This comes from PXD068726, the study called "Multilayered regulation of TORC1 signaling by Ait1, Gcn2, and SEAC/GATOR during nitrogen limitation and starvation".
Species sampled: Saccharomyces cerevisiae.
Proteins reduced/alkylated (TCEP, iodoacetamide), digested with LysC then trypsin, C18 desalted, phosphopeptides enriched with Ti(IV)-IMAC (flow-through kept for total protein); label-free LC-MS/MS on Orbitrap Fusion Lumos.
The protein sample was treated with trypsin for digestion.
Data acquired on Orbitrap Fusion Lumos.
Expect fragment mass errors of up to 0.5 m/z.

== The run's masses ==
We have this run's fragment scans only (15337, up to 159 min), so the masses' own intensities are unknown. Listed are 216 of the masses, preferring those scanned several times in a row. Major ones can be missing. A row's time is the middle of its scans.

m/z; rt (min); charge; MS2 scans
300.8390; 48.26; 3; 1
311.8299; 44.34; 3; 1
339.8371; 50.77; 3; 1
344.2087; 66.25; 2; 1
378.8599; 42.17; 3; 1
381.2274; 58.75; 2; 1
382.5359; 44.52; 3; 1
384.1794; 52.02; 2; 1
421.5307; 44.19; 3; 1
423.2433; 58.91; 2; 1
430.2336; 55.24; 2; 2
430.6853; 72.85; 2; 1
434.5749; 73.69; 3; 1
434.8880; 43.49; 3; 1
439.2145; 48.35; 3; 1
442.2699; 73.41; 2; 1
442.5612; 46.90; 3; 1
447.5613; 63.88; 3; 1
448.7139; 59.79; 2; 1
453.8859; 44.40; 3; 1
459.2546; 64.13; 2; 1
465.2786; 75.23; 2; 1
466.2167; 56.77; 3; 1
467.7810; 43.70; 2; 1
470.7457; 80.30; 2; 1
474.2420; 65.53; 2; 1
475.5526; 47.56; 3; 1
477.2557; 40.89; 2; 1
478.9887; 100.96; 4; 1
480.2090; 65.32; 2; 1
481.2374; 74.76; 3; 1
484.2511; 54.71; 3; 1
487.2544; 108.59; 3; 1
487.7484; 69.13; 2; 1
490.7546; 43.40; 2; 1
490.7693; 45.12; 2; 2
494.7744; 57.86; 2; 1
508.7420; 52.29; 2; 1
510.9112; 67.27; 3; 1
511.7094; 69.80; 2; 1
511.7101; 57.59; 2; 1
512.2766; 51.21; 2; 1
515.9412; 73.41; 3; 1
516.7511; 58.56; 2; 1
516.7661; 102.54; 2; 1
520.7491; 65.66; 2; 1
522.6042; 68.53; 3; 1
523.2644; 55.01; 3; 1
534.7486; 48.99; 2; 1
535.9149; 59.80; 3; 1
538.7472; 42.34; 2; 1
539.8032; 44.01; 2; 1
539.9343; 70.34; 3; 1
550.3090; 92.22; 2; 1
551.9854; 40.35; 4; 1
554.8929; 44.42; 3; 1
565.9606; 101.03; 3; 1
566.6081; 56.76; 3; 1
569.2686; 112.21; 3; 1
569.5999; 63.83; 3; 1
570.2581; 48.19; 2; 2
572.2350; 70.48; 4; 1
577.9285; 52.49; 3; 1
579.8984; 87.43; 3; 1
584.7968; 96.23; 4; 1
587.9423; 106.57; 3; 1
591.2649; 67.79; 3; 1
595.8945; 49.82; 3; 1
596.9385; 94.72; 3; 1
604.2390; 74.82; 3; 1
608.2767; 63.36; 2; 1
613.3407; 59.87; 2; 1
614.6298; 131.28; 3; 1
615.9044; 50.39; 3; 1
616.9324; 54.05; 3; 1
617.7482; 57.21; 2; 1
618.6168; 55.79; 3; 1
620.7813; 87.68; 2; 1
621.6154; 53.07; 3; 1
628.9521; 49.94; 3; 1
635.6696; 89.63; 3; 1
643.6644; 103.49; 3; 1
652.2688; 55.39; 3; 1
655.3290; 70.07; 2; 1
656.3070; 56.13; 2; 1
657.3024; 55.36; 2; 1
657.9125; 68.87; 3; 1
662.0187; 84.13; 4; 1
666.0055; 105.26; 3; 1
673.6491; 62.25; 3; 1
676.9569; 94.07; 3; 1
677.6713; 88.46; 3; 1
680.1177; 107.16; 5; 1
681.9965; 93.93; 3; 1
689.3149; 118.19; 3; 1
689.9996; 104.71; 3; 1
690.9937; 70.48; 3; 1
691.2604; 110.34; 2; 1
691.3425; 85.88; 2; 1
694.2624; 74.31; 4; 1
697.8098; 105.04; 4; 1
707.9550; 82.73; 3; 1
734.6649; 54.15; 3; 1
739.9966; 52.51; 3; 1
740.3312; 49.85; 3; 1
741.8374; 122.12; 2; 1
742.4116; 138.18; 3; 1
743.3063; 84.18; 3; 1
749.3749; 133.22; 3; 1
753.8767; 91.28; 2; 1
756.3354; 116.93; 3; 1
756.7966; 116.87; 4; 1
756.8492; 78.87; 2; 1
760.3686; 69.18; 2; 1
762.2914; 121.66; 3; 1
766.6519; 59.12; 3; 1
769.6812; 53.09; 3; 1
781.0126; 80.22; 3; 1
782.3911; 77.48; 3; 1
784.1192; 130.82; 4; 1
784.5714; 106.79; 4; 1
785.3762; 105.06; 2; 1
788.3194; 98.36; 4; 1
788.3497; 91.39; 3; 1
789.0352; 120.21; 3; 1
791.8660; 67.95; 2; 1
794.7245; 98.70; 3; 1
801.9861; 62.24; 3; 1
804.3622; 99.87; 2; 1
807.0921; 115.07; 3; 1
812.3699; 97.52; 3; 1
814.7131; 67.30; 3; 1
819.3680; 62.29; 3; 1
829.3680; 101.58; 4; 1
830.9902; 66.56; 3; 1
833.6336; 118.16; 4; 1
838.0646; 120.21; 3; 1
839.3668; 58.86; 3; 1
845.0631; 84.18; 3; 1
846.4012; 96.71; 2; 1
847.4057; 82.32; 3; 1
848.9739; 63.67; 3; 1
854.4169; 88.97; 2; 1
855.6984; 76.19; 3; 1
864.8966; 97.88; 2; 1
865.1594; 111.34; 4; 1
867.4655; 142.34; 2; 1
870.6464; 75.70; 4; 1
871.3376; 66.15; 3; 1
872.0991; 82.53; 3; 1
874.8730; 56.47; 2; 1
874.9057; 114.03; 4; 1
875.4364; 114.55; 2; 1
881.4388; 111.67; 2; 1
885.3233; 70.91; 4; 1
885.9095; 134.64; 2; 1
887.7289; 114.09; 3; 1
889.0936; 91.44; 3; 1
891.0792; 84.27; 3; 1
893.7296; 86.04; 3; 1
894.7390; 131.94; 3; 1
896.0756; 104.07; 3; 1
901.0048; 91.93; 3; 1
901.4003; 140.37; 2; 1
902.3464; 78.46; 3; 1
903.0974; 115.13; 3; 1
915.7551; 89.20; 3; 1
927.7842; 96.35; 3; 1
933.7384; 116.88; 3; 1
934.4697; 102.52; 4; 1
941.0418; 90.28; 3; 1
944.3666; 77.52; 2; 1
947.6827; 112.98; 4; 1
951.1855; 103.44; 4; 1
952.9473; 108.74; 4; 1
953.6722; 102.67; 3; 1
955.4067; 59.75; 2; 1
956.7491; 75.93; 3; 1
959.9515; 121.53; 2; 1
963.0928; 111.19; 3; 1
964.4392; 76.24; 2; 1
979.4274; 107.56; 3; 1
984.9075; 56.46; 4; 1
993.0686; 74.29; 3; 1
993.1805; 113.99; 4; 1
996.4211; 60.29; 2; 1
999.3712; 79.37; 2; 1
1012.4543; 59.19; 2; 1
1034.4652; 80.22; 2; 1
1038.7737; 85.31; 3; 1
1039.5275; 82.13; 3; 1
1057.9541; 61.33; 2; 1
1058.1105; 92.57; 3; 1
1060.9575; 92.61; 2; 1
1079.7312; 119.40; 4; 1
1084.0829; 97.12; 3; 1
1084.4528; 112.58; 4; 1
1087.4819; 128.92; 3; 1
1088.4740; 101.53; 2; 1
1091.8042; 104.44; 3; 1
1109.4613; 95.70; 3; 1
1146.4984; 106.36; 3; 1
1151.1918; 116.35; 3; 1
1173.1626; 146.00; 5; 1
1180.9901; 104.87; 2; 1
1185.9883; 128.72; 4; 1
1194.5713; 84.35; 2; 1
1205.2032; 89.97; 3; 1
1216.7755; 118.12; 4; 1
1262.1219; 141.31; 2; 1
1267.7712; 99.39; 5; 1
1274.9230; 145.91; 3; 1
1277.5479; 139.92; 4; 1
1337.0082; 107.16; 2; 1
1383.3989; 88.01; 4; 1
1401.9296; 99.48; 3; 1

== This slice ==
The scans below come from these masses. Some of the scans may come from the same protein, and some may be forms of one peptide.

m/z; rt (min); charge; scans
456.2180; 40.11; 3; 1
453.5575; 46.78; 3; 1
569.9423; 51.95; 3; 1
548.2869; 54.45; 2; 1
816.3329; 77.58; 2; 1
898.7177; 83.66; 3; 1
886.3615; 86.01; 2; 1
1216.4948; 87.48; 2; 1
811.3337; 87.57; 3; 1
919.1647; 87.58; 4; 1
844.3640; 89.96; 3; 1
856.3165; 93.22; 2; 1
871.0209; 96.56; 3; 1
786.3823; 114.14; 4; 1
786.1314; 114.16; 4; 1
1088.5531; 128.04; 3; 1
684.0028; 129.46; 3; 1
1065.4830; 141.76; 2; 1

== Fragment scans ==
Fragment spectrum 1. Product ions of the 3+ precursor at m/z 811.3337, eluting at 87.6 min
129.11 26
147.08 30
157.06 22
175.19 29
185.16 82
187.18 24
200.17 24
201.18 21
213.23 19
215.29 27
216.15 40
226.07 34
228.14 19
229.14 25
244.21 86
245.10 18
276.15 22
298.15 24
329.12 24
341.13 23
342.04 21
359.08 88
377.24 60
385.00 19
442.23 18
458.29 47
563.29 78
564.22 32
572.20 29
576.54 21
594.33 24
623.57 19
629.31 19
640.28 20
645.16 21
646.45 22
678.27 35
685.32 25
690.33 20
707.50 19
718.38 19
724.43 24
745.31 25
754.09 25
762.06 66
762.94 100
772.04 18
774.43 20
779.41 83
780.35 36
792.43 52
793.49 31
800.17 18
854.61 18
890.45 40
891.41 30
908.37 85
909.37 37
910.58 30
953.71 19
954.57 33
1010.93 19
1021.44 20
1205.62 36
Candidates, best first:
1) NEDVNIDSNQS[Phospho]DIETDGETEK | 0.85
2) NEDVNIDS[Phospho]NQSDIETDGETEK | 0.15
Marked peaks, taking the likeliest candidate: b(13)^2+ 762.94, b(3) 359.08, b(2) 244.21, y(8) 908.37, y(7) 779.41, y(5) 563.29, y(3) 377.24, b(4) 458.29, a(2) 216.15, y(8) isotope 909.37, y(7) isotope 780.35, y(6) 678.27, b(2)-H2O 226.07, y(5) isotope 564.22, y(1) 147.08, b(5) 572.20, y(1)-H2O 129.11, b(13)-H2O^2+ 754.09, b(6) 685.32, y(13)-H3PO4^2+ 724.43, b(3)-H2O 341.13, y(2) 276.15, y(9) 1021.44, y(12)-H2O^2+ 707.50, b(7) 800.17

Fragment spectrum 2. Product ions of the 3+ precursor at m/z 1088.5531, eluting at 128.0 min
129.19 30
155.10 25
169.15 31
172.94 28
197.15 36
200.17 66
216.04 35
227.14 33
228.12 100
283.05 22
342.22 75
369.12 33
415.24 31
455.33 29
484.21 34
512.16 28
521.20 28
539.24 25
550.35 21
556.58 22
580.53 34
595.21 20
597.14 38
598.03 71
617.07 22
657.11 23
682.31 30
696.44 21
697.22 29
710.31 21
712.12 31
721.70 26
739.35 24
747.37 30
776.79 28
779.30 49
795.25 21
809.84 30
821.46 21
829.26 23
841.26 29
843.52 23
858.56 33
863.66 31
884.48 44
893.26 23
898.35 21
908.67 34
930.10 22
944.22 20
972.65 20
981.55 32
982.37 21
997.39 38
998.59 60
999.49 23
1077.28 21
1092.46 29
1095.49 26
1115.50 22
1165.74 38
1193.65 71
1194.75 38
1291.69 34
Candidates, best first:
1) NLNITSEAEIKNEDVTAEPVLSTVLS[Phospho]PNGK with an M+1 precursor | 0.99
Marked peaks: b(2) 228.12, b(3) 342.22, y(12)-H3PO4 1193.65, y(11)^2+ 598.03, a(2) 200.17, y(9)-H3PO4 884.48, y(12)-H3PO4 isotope 1194.75, y(12) 1291.69, y(5)-H3PO4 484.21, y(4) 415.24, y(1)-H2O 129.19, b(4) 455.33, y(10) 1095.49, b(5)-NH3 or y(10)-H2O^2+ 539.24, b(8) 843.52, y(7)-H3PO4 696.44

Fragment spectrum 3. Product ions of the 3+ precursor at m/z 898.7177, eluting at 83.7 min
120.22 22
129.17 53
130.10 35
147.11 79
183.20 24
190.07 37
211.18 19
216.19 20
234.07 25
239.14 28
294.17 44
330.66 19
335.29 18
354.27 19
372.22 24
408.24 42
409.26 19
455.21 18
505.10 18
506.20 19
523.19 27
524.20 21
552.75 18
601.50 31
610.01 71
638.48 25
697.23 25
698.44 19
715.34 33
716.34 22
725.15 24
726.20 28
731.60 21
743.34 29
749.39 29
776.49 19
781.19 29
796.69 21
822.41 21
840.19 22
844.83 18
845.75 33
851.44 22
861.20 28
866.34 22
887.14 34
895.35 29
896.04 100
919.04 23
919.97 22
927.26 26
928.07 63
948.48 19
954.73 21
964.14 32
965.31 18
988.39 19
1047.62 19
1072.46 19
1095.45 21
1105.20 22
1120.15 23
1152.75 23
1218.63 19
Candidates, best first:
1) SSNTDTHPLM[Oxidation]YDNRLS[Phospho]QDDNFK | 0.99
Marked peaks: y(1) 147.11, y(10)-H3PO4^2+ 610.01, y(14)^2+ 928.07, y(1)-H2O 129.17, y(2) 294.17, y(3) 408.24, a(7) 715.34, b(7) 743.34, y(4) 523.19, y(16)^3+ 697.23, b(7)^2+ or b(4)-H2O 372.22, y(14)-H2O^2+ 919.04, immonium F 120.22, p-H3PO4^3+ 866.34, y(17)^2+ or b(19)-H3PO4^2+ 1095.45, y(13)-H3PO4^2+ or b(8)-H2O 822.41, y(4)-NH3 506.20, y(8)-H3PO4 948.48, y(10)-H3PO4 1218.63, a(10) 1072.46, b(5) 505.10, y(9)-H3PO4^2+ 552.75

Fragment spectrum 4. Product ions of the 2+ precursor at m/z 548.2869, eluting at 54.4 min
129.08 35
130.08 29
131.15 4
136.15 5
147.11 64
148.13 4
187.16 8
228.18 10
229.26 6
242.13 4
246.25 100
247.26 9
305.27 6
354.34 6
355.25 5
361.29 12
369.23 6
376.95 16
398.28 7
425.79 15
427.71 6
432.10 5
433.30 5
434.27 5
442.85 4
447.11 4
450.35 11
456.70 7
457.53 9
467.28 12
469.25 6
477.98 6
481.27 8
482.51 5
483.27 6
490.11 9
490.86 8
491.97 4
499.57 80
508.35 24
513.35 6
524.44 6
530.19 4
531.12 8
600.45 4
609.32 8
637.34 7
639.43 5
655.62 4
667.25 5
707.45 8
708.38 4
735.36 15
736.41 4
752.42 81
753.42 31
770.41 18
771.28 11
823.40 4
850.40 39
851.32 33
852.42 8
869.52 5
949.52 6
Candidates, best first:
1) LQRS[Phospho]GIDVK | 0.99
Marked peaks: y(2) 246.25, b(7)-H3PO4 752.42, p-H3PO4^2+ 499.57, y(1) 147.11, b(7) 850.40, y(1)-H2O 129.08, b(7)-H3PO4 isotope 753.42, b(7)-H3PO4^2+ 376.95, b(6) 735.36, b(7)^2+ 425.79, b(4)-H3PO4 467.28, y(3) 361.29, y(2)-H2O 228.18, b(3) 398.28, b(6)-H3PO4 637.34, b(8) 949.52, b(5)-H3PO4 524.44, y(7)^2+ 427.71, y(5)-H2O 513.35, y(8)-H3PO4^2+ 442.85, b(2) 242.13, b(6) isotope 736.41, y(6)-H3PO4 600.45

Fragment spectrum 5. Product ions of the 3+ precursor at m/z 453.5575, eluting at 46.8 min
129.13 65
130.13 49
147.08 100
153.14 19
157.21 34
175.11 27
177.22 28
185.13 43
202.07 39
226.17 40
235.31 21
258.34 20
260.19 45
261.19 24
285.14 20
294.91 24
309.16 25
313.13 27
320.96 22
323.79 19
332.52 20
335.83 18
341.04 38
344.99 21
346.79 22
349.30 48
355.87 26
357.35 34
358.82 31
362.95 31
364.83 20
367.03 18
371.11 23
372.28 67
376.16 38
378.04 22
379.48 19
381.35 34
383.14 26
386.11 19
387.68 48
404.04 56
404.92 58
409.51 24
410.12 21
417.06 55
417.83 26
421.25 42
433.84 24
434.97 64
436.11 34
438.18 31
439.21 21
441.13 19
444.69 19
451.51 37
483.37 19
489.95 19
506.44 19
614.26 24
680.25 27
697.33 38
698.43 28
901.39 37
Candidates, best first:
1) SNQQGFGNHEIK | 0.99
Marked peaks: y(1) 147.08, b(8)^2+ 417.06, y(6)^2+ 349.30, y(2) 260.19, b(2) 202.07, y(6) 697.33, y(8)^2+ 451.51, y(8) 901.39, b(3)-NH3 313.13, b(4)-NH3 441.13

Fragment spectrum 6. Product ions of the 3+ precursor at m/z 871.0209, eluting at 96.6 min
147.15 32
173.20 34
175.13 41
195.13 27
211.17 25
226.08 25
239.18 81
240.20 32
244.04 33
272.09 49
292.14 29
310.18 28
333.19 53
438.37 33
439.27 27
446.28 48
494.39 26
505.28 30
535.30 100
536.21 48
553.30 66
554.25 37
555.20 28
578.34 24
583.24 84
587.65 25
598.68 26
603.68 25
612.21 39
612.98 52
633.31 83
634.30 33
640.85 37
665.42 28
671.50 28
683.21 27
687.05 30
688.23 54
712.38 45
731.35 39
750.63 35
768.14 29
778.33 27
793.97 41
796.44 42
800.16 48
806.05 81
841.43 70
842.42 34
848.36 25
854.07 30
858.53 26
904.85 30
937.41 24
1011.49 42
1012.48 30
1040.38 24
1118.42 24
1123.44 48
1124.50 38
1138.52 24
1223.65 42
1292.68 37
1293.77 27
Candidates, best first:
1) HTAEDELEDT[Phospho]PS[Phospho]DGIEEHLSAR | 0.99
Marked peaks: y(5) 583.24, b(2) 239.18, y(7) 841.43, y(3) 333.19, y(4) 446.28, b(10)-H3PO4 1123.44, y(6) 712.38, y(9) 1011.49, b(7) 796.44, y(1) 175.13, b(10)-H3PO4 isotope 1124.50, y(7) isotope 842.42, y(9) isotope 1012.48, b(3)-H2O or y(5)^2+ 292.14, y(19)^3+ 768.14, b(3) 310.18, b(6) 683.21, b(7)-H2O 778.33, a(2) 211.17, y(8)-NH3 937.41, b(9) 1040.38

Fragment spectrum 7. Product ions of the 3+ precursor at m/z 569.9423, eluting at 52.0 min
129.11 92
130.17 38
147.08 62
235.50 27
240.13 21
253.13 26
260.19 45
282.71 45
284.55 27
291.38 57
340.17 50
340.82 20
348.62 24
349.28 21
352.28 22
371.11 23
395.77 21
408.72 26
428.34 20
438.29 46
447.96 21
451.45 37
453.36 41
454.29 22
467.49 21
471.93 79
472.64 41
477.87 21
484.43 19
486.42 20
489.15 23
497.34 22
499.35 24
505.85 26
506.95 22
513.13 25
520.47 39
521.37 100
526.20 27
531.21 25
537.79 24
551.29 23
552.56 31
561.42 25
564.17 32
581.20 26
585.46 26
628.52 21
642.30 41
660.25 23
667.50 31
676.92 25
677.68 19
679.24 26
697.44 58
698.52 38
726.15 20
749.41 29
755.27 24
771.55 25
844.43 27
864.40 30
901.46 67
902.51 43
Relative to scan 5, this peptide measures about 349.15 Da heavier. Recurring here: that scan's y(1), y(2), y(6), y(6)^2+, y(8) and y(8)^2+. Shifted by that mass: that scan's b(2) to 551.29 (b(4) here).
Candidates, best first:
1) IRS[Phospho]NQQGFGNHEIK | 0.99
Marked peaks: b(13)^3+ 521.37, y(1)-H2O 129.11, y(8) 901.46, y(1) 147.08, y(6) 697.44, b(5)-H3PO4^2+ 291.38, b(5)^2+ 340.17, y(2) 260.19, y(8) isotope 902.51, y(8)^2+ 451.45, p-H2O^3+ 564.17, b(7) 864.40, y(7) 844.43, b(5) 679.24, b(2)-NH3 253.13, b(4) 551.29, b(11)^2+ 660.25, b(8)-H2O^2+ 497.34, y(6)^2+ 349.28

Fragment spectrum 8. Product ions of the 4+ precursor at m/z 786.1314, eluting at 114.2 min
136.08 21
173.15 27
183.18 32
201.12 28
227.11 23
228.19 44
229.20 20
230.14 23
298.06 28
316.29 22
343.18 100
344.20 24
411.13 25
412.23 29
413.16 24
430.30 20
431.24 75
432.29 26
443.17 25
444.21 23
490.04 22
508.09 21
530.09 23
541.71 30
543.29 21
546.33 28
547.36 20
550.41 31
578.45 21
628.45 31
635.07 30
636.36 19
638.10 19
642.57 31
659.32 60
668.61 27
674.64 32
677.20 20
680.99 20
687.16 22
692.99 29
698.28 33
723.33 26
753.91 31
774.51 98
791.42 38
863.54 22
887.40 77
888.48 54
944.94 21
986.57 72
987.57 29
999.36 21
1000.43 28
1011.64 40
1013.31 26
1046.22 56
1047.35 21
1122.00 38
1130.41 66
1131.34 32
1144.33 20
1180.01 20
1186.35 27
Candidates, best first:
1) LNDLSLEPAPS[Phospho]HDEQDGSGLVIDIDQRK | 0.55
2) LNDLSLEPAPSHDEQDGS[Phospho]GLVIDIDQRK | 0.40
Marked peaks, taking the likeliest candidate: b(3) 343.18, y(6) 774.51, y(7) 887.40, y(3) 431.24, y(8) 986.57, y(5) 659.32, y(19)-H3PO4^2+ or y(18)^2+ 1046.22, y(7) isotope 888.48, b(2) 228.19, y(18)^3+ 698.28, y(17)^3+ 642.57, y(9)^2+ 550.41, y(8) isotope 987.57, y(4) 546.33, y(3) isotope 432.29, b(27)^3+ 999.36, b(5) 543.29

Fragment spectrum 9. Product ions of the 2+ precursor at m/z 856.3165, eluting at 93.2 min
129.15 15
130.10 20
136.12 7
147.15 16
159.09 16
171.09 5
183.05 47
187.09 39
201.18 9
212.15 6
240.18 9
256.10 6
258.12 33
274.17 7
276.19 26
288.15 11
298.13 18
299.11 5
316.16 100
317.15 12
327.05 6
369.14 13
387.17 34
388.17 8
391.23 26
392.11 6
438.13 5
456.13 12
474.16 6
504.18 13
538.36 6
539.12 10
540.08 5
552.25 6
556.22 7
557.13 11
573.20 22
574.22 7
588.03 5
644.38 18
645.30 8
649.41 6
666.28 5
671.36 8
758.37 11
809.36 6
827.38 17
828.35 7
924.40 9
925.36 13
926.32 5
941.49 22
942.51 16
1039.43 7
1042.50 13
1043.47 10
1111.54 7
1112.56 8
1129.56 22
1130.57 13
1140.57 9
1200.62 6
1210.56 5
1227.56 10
Candidates, best first:
1) [Acetyl]-SADASTNS[Phospho]NAS[Phospho]LDEK | 0.85
2) [Acetyl]-SADAST[Phospho]NSNAS[Phospho]LDEK | 0.10
Marked peaks, taking the likeliest candidate: b(3) 316.16, b(2)-H2O 183.05, b(4) 387.17, y(2)-H2O 258.12, y(3) 391.23, y(2) 276.19, y(5)-H3PO4 573.20, b(1) 130.10, b(3)-H2O 298.13, y(6)-H3PO4 644.38, y(1) 147.15, y(1)-H2O 129.15, b(4)-H2O 369.14, y(4) 504.18, y(8)-H3PO4 925.36, b(5)-H2O 456.13, b(6)-H2O 557.13, b(8)-H3PO4 or y(7)-H3PO4 758.37, a(3) 288.15, y(11)-H3PO4 1227.56, b(2) 201.18, y(10)-H3PO4 1140.57, y(5) 671.36, b(4) isotope 388.17, y(6)-H3PO4 isotope 645.30, y(5)-H3PO4 isotope 574.22, y(9)-H3PO4 1039.43, y(3) isotope 392.11, b(5) 474.16, y(8)-H3PO4 isotope 926.32

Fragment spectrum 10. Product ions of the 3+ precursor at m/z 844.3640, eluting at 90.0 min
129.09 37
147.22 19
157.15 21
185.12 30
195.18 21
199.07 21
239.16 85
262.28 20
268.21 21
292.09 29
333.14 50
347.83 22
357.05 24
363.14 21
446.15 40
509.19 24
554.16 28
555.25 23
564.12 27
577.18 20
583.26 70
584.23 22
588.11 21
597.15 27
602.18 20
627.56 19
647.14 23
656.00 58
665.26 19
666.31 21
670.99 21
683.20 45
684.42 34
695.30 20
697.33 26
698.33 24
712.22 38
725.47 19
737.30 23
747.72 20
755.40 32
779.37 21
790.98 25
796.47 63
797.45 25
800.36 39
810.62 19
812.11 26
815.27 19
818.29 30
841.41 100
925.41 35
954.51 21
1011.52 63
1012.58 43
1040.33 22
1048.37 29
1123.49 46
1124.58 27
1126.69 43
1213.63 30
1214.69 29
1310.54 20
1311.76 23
Compared with scan 6, this peptide measures about 79.97 Da lighter. The peaks in common include scan 6's b(7), b(9), y(3), y(4), y(5), y(6), y(7) and y(9).
Candidates, best first:
1) HTAEDELEDT[Phospho]PSDGIEEHLSAR | 0.98
Marked peaks: y(7) 841.41, b(2) 239.16, y(5) 583.26, b(7) 796.47, y(9) 1011.52, y(12)^2+ 656.00, y(3) 333.14, b(10)-H3PO4 1123.49, b(6) 683.20, y(10) 1126.69, y(9) isotope 1012.58, y(4) 446.15, y(6) 712.22, b(8) 925.41, y(11) 1213.63, b(3)-H2O or y(5)^2+ 292.09, b(5) 554.16, b(10)-H3PO4 isotope 1124.58, y(13)-H3PO4^2+ 697.33, p-H3PO4^3+ 812.11, b(7) isotope 797.45, y(5) isotope 584.23, b(9) 1040.33, y(8) 954.51, y(1)-H2O 157.15, y(12) 1310.54, y(6)-NH3 695.30, b(6)-H2O 665.26

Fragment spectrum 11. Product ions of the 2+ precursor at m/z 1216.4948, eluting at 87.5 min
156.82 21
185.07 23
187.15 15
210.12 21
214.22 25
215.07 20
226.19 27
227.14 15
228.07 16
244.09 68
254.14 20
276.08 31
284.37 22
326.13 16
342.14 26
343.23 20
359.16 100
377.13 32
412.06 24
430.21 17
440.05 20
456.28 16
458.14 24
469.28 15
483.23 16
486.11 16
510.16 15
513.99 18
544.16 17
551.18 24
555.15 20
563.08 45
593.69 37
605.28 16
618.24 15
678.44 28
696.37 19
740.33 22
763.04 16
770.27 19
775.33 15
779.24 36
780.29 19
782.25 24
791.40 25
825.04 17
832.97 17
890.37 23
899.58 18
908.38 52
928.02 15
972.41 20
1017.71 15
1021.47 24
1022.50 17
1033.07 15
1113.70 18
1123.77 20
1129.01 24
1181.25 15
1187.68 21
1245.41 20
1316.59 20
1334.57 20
Same neutral mass as scan 1, at another charge and at about the same time. A modification may sit on another residue here, which would move the fragments between the two sites. Recurring here: that scan's b(3), b(4), y(2), y(3), y(5), y(7), y(8) and y(9).
Candidates, best first:
1) NEDVNIDS[Phospho]NQSDIETDGETEK | 0.60
2) NEDVNIDSNQS[Phospho]DIETDGETEK | 0.35
Marked peaks, taking the likeliest candidate: b(3) 359.16, b(2) 244.09, y(8) 908.38, y(5) 563.08, y(7) 779.24, y(3) 377.13, y(2) 276.08, b(3)-NH3 342.14, b(7)-H2O 782.25, b(4) 458.14, y(9) 1021.47, y(8)-H2O 890.37, b(5)-NH3 555.15, b(4)-H2O 440.05, y(12)-NH3 1334.57, y(7) isotope 780.29, y(9) isotope 1022.50, a(5) 544.16, a(4) 430.21

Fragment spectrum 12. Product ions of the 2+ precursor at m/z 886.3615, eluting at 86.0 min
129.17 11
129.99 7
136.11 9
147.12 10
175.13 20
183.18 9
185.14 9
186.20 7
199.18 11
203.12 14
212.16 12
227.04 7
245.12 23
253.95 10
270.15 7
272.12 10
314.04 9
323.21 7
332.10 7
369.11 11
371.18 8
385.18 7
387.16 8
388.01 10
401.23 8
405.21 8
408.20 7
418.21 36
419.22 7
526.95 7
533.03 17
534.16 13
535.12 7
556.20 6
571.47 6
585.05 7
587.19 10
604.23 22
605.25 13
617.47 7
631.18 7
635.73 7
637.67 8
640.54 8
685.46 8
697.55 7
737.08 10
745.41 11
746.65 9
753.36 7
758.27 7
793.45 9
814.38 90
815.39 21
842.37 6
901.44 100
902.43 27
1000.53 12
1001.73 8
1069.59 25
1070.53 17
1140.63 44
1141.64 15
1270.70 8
Candidates, best first:
1) DSSDEAS[Phospho]VSPIADNER | 0.95
Marked peaks: y(8) 901.44, y(7) 814.38, y(11)-H3PO4 1140.63, y(3) 418.21, y(8) isotope 902.43, y(10)-H3PO4 1069.59, y(5) 604.23, y(7) isotope 815.39, y(1) or a(2) 175.13, y(11)-H3PO4 isotope 1141.64, b(2) 203.12, b(6) 605.25, b(5) 534.16, y(9) 1000.53, b(3)-H2O 272.12, b(6)-H2O 587.19, b(2)-H2O 185.14, b(4) 405.21, b(4)-H2O 387.16, y(3)-NH3 401.23, y(3) isotope 419.22

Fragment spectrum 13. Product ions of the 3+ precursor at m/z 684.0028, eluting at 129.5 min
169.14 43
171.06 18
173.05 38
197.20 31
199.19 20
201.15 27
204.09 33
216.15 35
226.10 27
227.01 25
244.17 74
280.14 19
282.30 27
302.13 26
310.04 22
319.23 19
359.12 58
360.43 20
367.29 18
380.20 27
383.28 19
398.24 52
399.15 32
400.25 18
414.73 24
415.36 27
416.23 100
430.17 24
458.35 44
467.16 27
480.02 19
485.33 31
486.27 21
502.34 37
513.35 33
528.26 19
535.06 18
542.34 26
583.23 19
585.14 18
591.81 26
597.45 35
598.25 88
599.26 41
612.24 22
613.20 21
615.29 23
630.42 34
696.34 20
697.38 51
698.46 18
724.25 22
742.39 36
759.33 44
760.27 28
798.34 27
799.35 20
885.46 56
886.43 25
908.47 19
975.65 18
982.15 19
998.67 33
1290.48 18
Candidates, best first:
1) NEDVTAEPVLST[Phospho]VLSPNGK | 0.50
2) NEDVTAEPVLS[Phospho]TVLSPNGK | 0.45
Marked peaks, taking the likeliest candidate: y(11)^2+ 598.25, b(2) 244.17, b(3) 359.12, b(7) 759.33, b(4) 458.35, y(5) 502.34, b(7)-NH3 742.39, a(2) 216.15, b(6) 630.42, y(2) 204.09, y(4) 415.36, b(2)-H2O 226.10, b(5)-NH3 542.34, y(6) 615.29, b(6)-H2O 612.24, b(10)^2+ 535.06

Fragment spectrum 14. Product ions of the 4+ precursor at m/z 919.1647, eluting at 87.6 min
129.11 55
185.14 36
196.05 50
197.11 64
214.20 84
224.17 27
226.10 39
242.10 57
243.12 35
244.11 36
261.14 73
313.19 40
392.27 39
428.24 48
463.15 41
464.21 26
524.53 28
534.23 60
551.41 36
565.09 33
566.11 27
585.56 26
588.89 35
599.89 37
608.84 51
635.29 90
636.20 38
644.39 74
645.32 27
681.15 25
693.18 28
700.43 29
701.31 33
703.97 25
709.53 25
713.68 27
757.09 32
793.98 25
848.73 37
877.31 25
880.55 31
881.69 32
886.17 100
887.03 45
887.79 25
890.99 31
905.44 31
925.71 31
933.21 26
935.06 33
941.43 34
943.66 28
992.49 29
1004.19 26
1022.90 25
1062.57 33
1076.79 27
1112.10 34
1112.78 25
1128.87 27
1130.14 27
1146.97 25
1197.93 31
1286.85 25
Candidates, best first:
1) QLALDEHDSHSAILEQPSHSTNC[Carbamidomethyl]S[Phospho]SSNIAAMNK with an M+1 precursor | 0.30
2) QLALDEHDSHS[Phospho]AILEQPSHSTNC[Carbamidomethyl]SSSNIAAMNK with an M+1 precursor | 0.15
3) QLALDEHDSHSAILEQPSHSTNC[Carbamidomethyl]SS[Phospho]SNIAAMNK with an M+1 precursor | 0.10
4) QLALDEHDSHSAILEQPS[Phospho]HSTNC[Carbamidomethyl]SSSNIAAMNK with an M+1 precursor | 0.10
5) something else | 0.35
Marked peaks, taking the likeliest candidate: a(2) 214.20, y(2) 261.14, y(5) 534.23, b(2) 242.10, y(1)-H2O 129.11, y(4) 463.15, b(3) 313.19, y(3) 392.27, b(9)-NH3 992.49, b(13)-H2O^2+ 700.43, y(17)^2+ 943.66, y(20)^2+ 1128.87, b(2)-H2O 224.17, b(19)^3+ 703.97, y(19)-H3PO4^2+ 1022.90, b(13)^2+ 709.53

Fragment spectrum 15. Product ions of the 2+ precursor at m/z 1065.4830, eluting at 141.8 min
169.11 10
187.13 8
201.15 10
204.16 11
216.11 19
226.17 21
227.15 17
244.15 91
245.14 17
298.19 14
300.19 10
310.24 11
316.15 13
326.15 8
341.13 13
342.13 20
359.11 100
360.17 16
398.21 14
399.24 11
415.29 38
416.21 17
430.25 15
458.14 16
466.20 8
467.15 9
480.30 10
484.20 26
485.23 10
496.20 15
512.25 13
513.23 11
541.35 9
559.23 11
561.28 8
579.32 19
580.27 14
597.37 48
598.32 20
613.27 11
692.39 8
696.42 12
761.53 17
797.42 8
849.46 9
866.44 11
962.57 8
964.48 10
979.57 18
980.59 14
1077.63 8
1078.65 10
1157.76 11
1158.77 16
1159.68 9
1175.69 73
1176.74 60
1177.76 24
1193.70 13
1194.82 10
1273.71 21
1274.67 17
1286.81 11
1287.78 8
Candidates, best first:
1) NEDVTAEPVLS[Phospho]TVLS[Phospho]PNGK | 0.90
2) NEDVTAEPVLST[Phospho]VLS[Phospho]PNGK | 0.10
Marked peaks, taking the likeliest candidate: b(3) 359.11, b(2) 244.15, y(10) 1175.69, y(10) isotope 1176.74, y(6)-H3PO4 597.37, y(4) 415.29, y(5)-H3PO4 484.20, b(2)-H2O 226.17, y(12)-H3PO4 1273.71, b(3)-NH3 342.13, y(6)-H3PO4 isotope 598.32, a(2) 216.11, b(4) 458.14, b(3) isotope 360.17, a(4) 430.25, y(4)-NH3 398.21, b(3)-H2O 341.13, y(7)-H3PO4 696.42, y(2) 204.16, b(5) 559.23, b(6)-NH3 613.27, y(9)-H3PO4 964.48, y(5)-H3PO4 isotope 485.23, y(3)-H2O 300.19, b(5)-H2O 541.35, y(8)-H3PO4 797.42, y(10)-H3PO4 1077.63, y(2)-NH3 187.13

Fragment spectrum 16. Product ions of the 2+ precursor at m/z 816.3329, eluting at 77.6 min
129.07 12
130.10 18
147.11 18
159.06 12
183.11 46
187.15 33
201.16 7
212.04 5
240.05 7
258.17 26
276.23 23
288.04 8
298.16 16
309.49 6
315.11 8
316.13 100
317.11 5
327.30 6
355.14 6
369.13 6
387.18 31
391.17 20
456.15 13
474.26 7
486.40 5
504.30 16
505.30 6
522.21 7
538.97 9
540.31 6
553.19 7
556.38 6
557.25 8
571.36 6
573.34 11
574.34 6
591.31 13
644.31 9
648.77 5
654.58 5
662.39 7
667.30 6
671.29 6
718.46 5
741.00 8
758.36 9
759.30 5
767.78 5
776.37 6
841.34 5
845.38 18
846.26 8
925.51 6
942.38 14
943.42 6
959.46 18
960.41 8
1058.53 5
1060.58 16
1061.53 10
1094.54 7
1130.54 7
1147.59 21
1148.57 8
Compared with scan 9, this peptide measures about 79.97 Da lighter. Shared peaks include that scan's b(2), b(3), b(4), b(5), y(1), y(2), y(3) and y(4). Moved by the same mass: that scan's y(5) to 591.31.
Candidates, best first:
1) [Acetyl]-SADASTNS[Phospho]NASLDEK | 0.80
2) [Acetyl]-SADAST[Phospho]NSNASLDEK | 0.10
3) [Acetyl]-SADASTNSNAS[Phospho]LDEK | 0.05
Marked peaks, taking the likeliest candidate: b(3) 316.13, b(2)-H2O 183.11, b(4) 387.18, y(2)-H2O 258.17, y(2) 276.23, y(11)-H3PO4 1147.59, y(3) 391.17, y(1) 147.11, y(9)-H3PO4 959.46, b(1) 130.10, y(8)-H3PO4 845.38, y(10)-H3PO4 1060.58, b(3)-H2O 298.16, y(4) 504.30, a(9) 942.38, b(5)-H2O 456.15, y(5) 591.31, y(1)-H2O 129.07, y(5)-H2O 573.34, y(10)-H3PO4 isotope 1061.53, y(6)-H2O 644.31, b(8)-H3PO4 or y(7)-H2O 758.36, a(3) 288.04, y(11)-H3PO4 isotope 1148.57, b(6)-H2O 557.25, y(9)-H3PO4 isotope 960.41, y(8)-H3PO4 isotope 846.26, b(5) 474.26, b(2) 201.16, y(6) 662.39, b(4)-H2O 369.13, y(13)-H3PO4^2+ 667.30, y(8)-H2O 925.51, y(4) isotope 505.30, y(7) 776.37, b(7)-H2O 671.29

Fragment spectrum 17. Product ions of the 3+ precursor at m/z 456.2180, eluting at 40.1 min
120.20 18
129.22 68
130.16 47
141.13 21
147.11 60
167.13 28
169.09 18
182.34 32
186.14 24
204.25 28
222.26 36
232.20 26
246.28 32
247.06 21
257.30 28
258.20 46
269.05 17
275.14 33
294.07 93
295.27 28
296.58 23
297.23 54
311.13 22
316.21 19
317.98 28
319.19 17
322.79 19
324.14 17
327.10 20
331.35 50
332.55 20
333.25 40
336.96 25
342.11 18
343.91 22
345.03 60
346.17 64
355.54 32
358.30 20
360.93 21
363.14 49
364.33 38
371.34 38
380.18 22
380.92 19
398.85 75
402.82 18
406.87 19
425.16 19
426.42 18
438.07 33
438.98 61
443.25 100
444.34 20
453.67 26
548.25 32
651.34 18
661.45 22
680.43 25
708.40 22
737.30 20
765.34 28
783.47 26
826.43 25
Candidates, best first:
1) RHS[Phospho]QTSFPAQK | 0.45
2) RHSQT[Phospho]SFPAQK | 0.40
3) RHSQTS[Phospho]FPAQK | 0.10
Marked peaks, taking the likeliest candidate: y(4) 443.25, b(2) 294.07, y(3) 346.17, y(1) 147.11, b(3)-H3PO4 363.14, y(2) 275.14, b(3)-H3PO4^2+ 182.34, b(4)-H3PO4^2+ 246.28, y(8)^2+ or b(7)-H2O^2+ 453.67, b(5)-H3PO4^2+ 296.58, b(6)-H2O^2+ 380.18, y(4) isotope 444.34, immonium F 120.20

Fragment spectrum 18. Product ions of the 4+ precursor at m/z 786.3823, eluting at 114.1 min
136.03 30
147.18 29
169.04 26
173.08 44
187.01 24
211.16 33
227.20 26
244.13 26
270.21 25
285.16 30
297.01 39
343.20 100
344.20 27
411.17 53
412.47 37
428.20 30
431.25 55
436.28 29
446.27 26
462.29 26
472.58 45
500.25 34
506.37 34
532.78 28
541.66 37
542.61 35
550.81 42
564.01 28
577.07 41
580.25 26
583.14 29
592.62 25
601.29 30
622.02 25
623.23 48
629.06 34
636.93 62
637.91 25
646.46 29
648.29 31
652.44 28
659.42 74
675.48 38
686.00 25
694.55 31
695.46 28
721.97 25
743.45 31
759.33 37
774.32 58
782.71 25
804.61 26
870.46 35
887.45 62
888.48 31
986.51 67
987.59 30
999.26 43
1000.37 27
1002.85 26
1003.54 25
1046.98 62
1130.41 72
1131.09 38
Candidates, best first:
1) LNDLSLEPAPSHDEQDGS[Phospho]GLVIDIDQRK with an M+1 precursor | 0.40
2) LNDLSLEPAPS[Phospho]HDEQDGSGLVIDIDQRK with an M+1 precursor | 0.30
3) LNDLS[Phospho]LEPAPSHDEQDGSGLVIDIDQRK with an M+1 precursor | 0.15
Marked peaks, taking the likeliest candidate: b(3) 343.20, y(5) 659.42, y(20)^2+ 1130.41, y(8) 986.51, y(7) 887.45, y(6) 774.32, y(3) 431.25, b(27)^3+ 999.26, y(7) isotope 888.48, y(2)-H2O 285.16, y(8) isotope 987.59, y(1) 147.18, y(17)^2+ 1002.85

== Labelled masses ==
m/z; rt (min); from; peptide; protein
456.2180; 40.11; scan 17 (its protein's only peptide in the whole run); RHS[Phospho]QTSFPAQK (site uncertain); MOB2 (rests on one peptide)
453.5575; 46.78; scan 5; SNQQGFGNHEIK; DAL5
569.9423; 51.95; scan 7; IRS[Phospho]NQQGFGNHEIK; DAL5
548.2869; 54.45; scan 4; LQRS[Phospho]GIDVK; VAC8
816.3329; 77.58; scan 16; [Acetyl]-SADASTNS[Phospho]NASLDEK (site uncertain); DAL5
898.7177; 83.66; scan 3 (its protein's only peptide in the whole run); SSNTDTHPLM[Oxidation]YDNRLS[Phospho]QDDNFK; NEO1 (rests on one peptide)
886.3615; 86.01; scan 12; DSSDEAS[Phospho]VSPIADNER; VAC8
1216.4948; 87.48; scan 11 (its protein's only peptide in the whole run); NEDVNIDS[Phospho]NQSDIETDGETEK (site uncertain); COG4 (rests on one peptide)
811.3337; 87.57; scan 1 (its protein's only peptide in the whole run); NEDVNIDSNQS[Phospho]DIETDGETEK (site uncertain); COG4 (rests on one peptide)
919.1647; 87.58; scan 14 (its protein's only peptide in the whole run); QLALDEHDSHSAILEQPSHSTNC[Carbamidomethyl]S[Phospho]SSNIAAMNK with an M+1 precursor (only a guess); AMD1, if the peptide is right (rests on one peptide)
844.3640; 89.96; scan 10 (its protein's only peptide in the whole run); HTAEDELEDT[Phospho]PSDGIEEHLSAR; CUS1 (rests on one peptide)
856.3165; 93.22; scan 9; [Acetyl]-SADASTNS[Phospho]NAS[Phospho]LDEK (site uncertain); DAL5
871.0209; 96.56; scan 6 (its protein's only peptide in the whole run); HTAEDELEDT[Phospho]PS[Phospho]DGIEEHLSAR; CUS1 (rests on one peptide)
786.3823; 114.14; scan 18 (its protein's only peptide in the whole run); LNDLSLEPAPSHDEQDGS[Phospho]GLVIDIDQRK with an M+1 precursor (site uncertain); AMD1 (rests on one peptide)
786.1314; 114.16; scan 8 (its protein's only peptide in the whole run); LNDLSLEPAPS[Phospho]HDEQDGSGLVIDIDQRK (site uncertain); AMD1 (rests on one peptide)
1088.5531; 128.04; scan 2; NLNITSEAEIKNEDVTAEPVLSTVLS[Phospho]PNGK with an M+1 precursor; DAL5
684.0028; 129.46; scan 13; NEDVTAEPVLST[Phospho]VLSPNGK (site uncertain); DAL5
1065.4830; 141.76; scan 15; NEDVTAEPVLS[Phospho]TVLS[Phospho]PNGK (site uncertain); DAL5

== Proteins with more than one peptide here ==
- Scans 2, 5, 7, 9, 13, 15 and 16: 5 peptides of Allantoate permease (DAL5, P15365). These scans cover residues 2-46 and 291-304 of its 543 residues.
- Scans 4 and 12: 2 peptides of Vacuolar protein 8 (VAC8, P39968). These scans cover residues 10-25 and 524-532 of its 578 residues.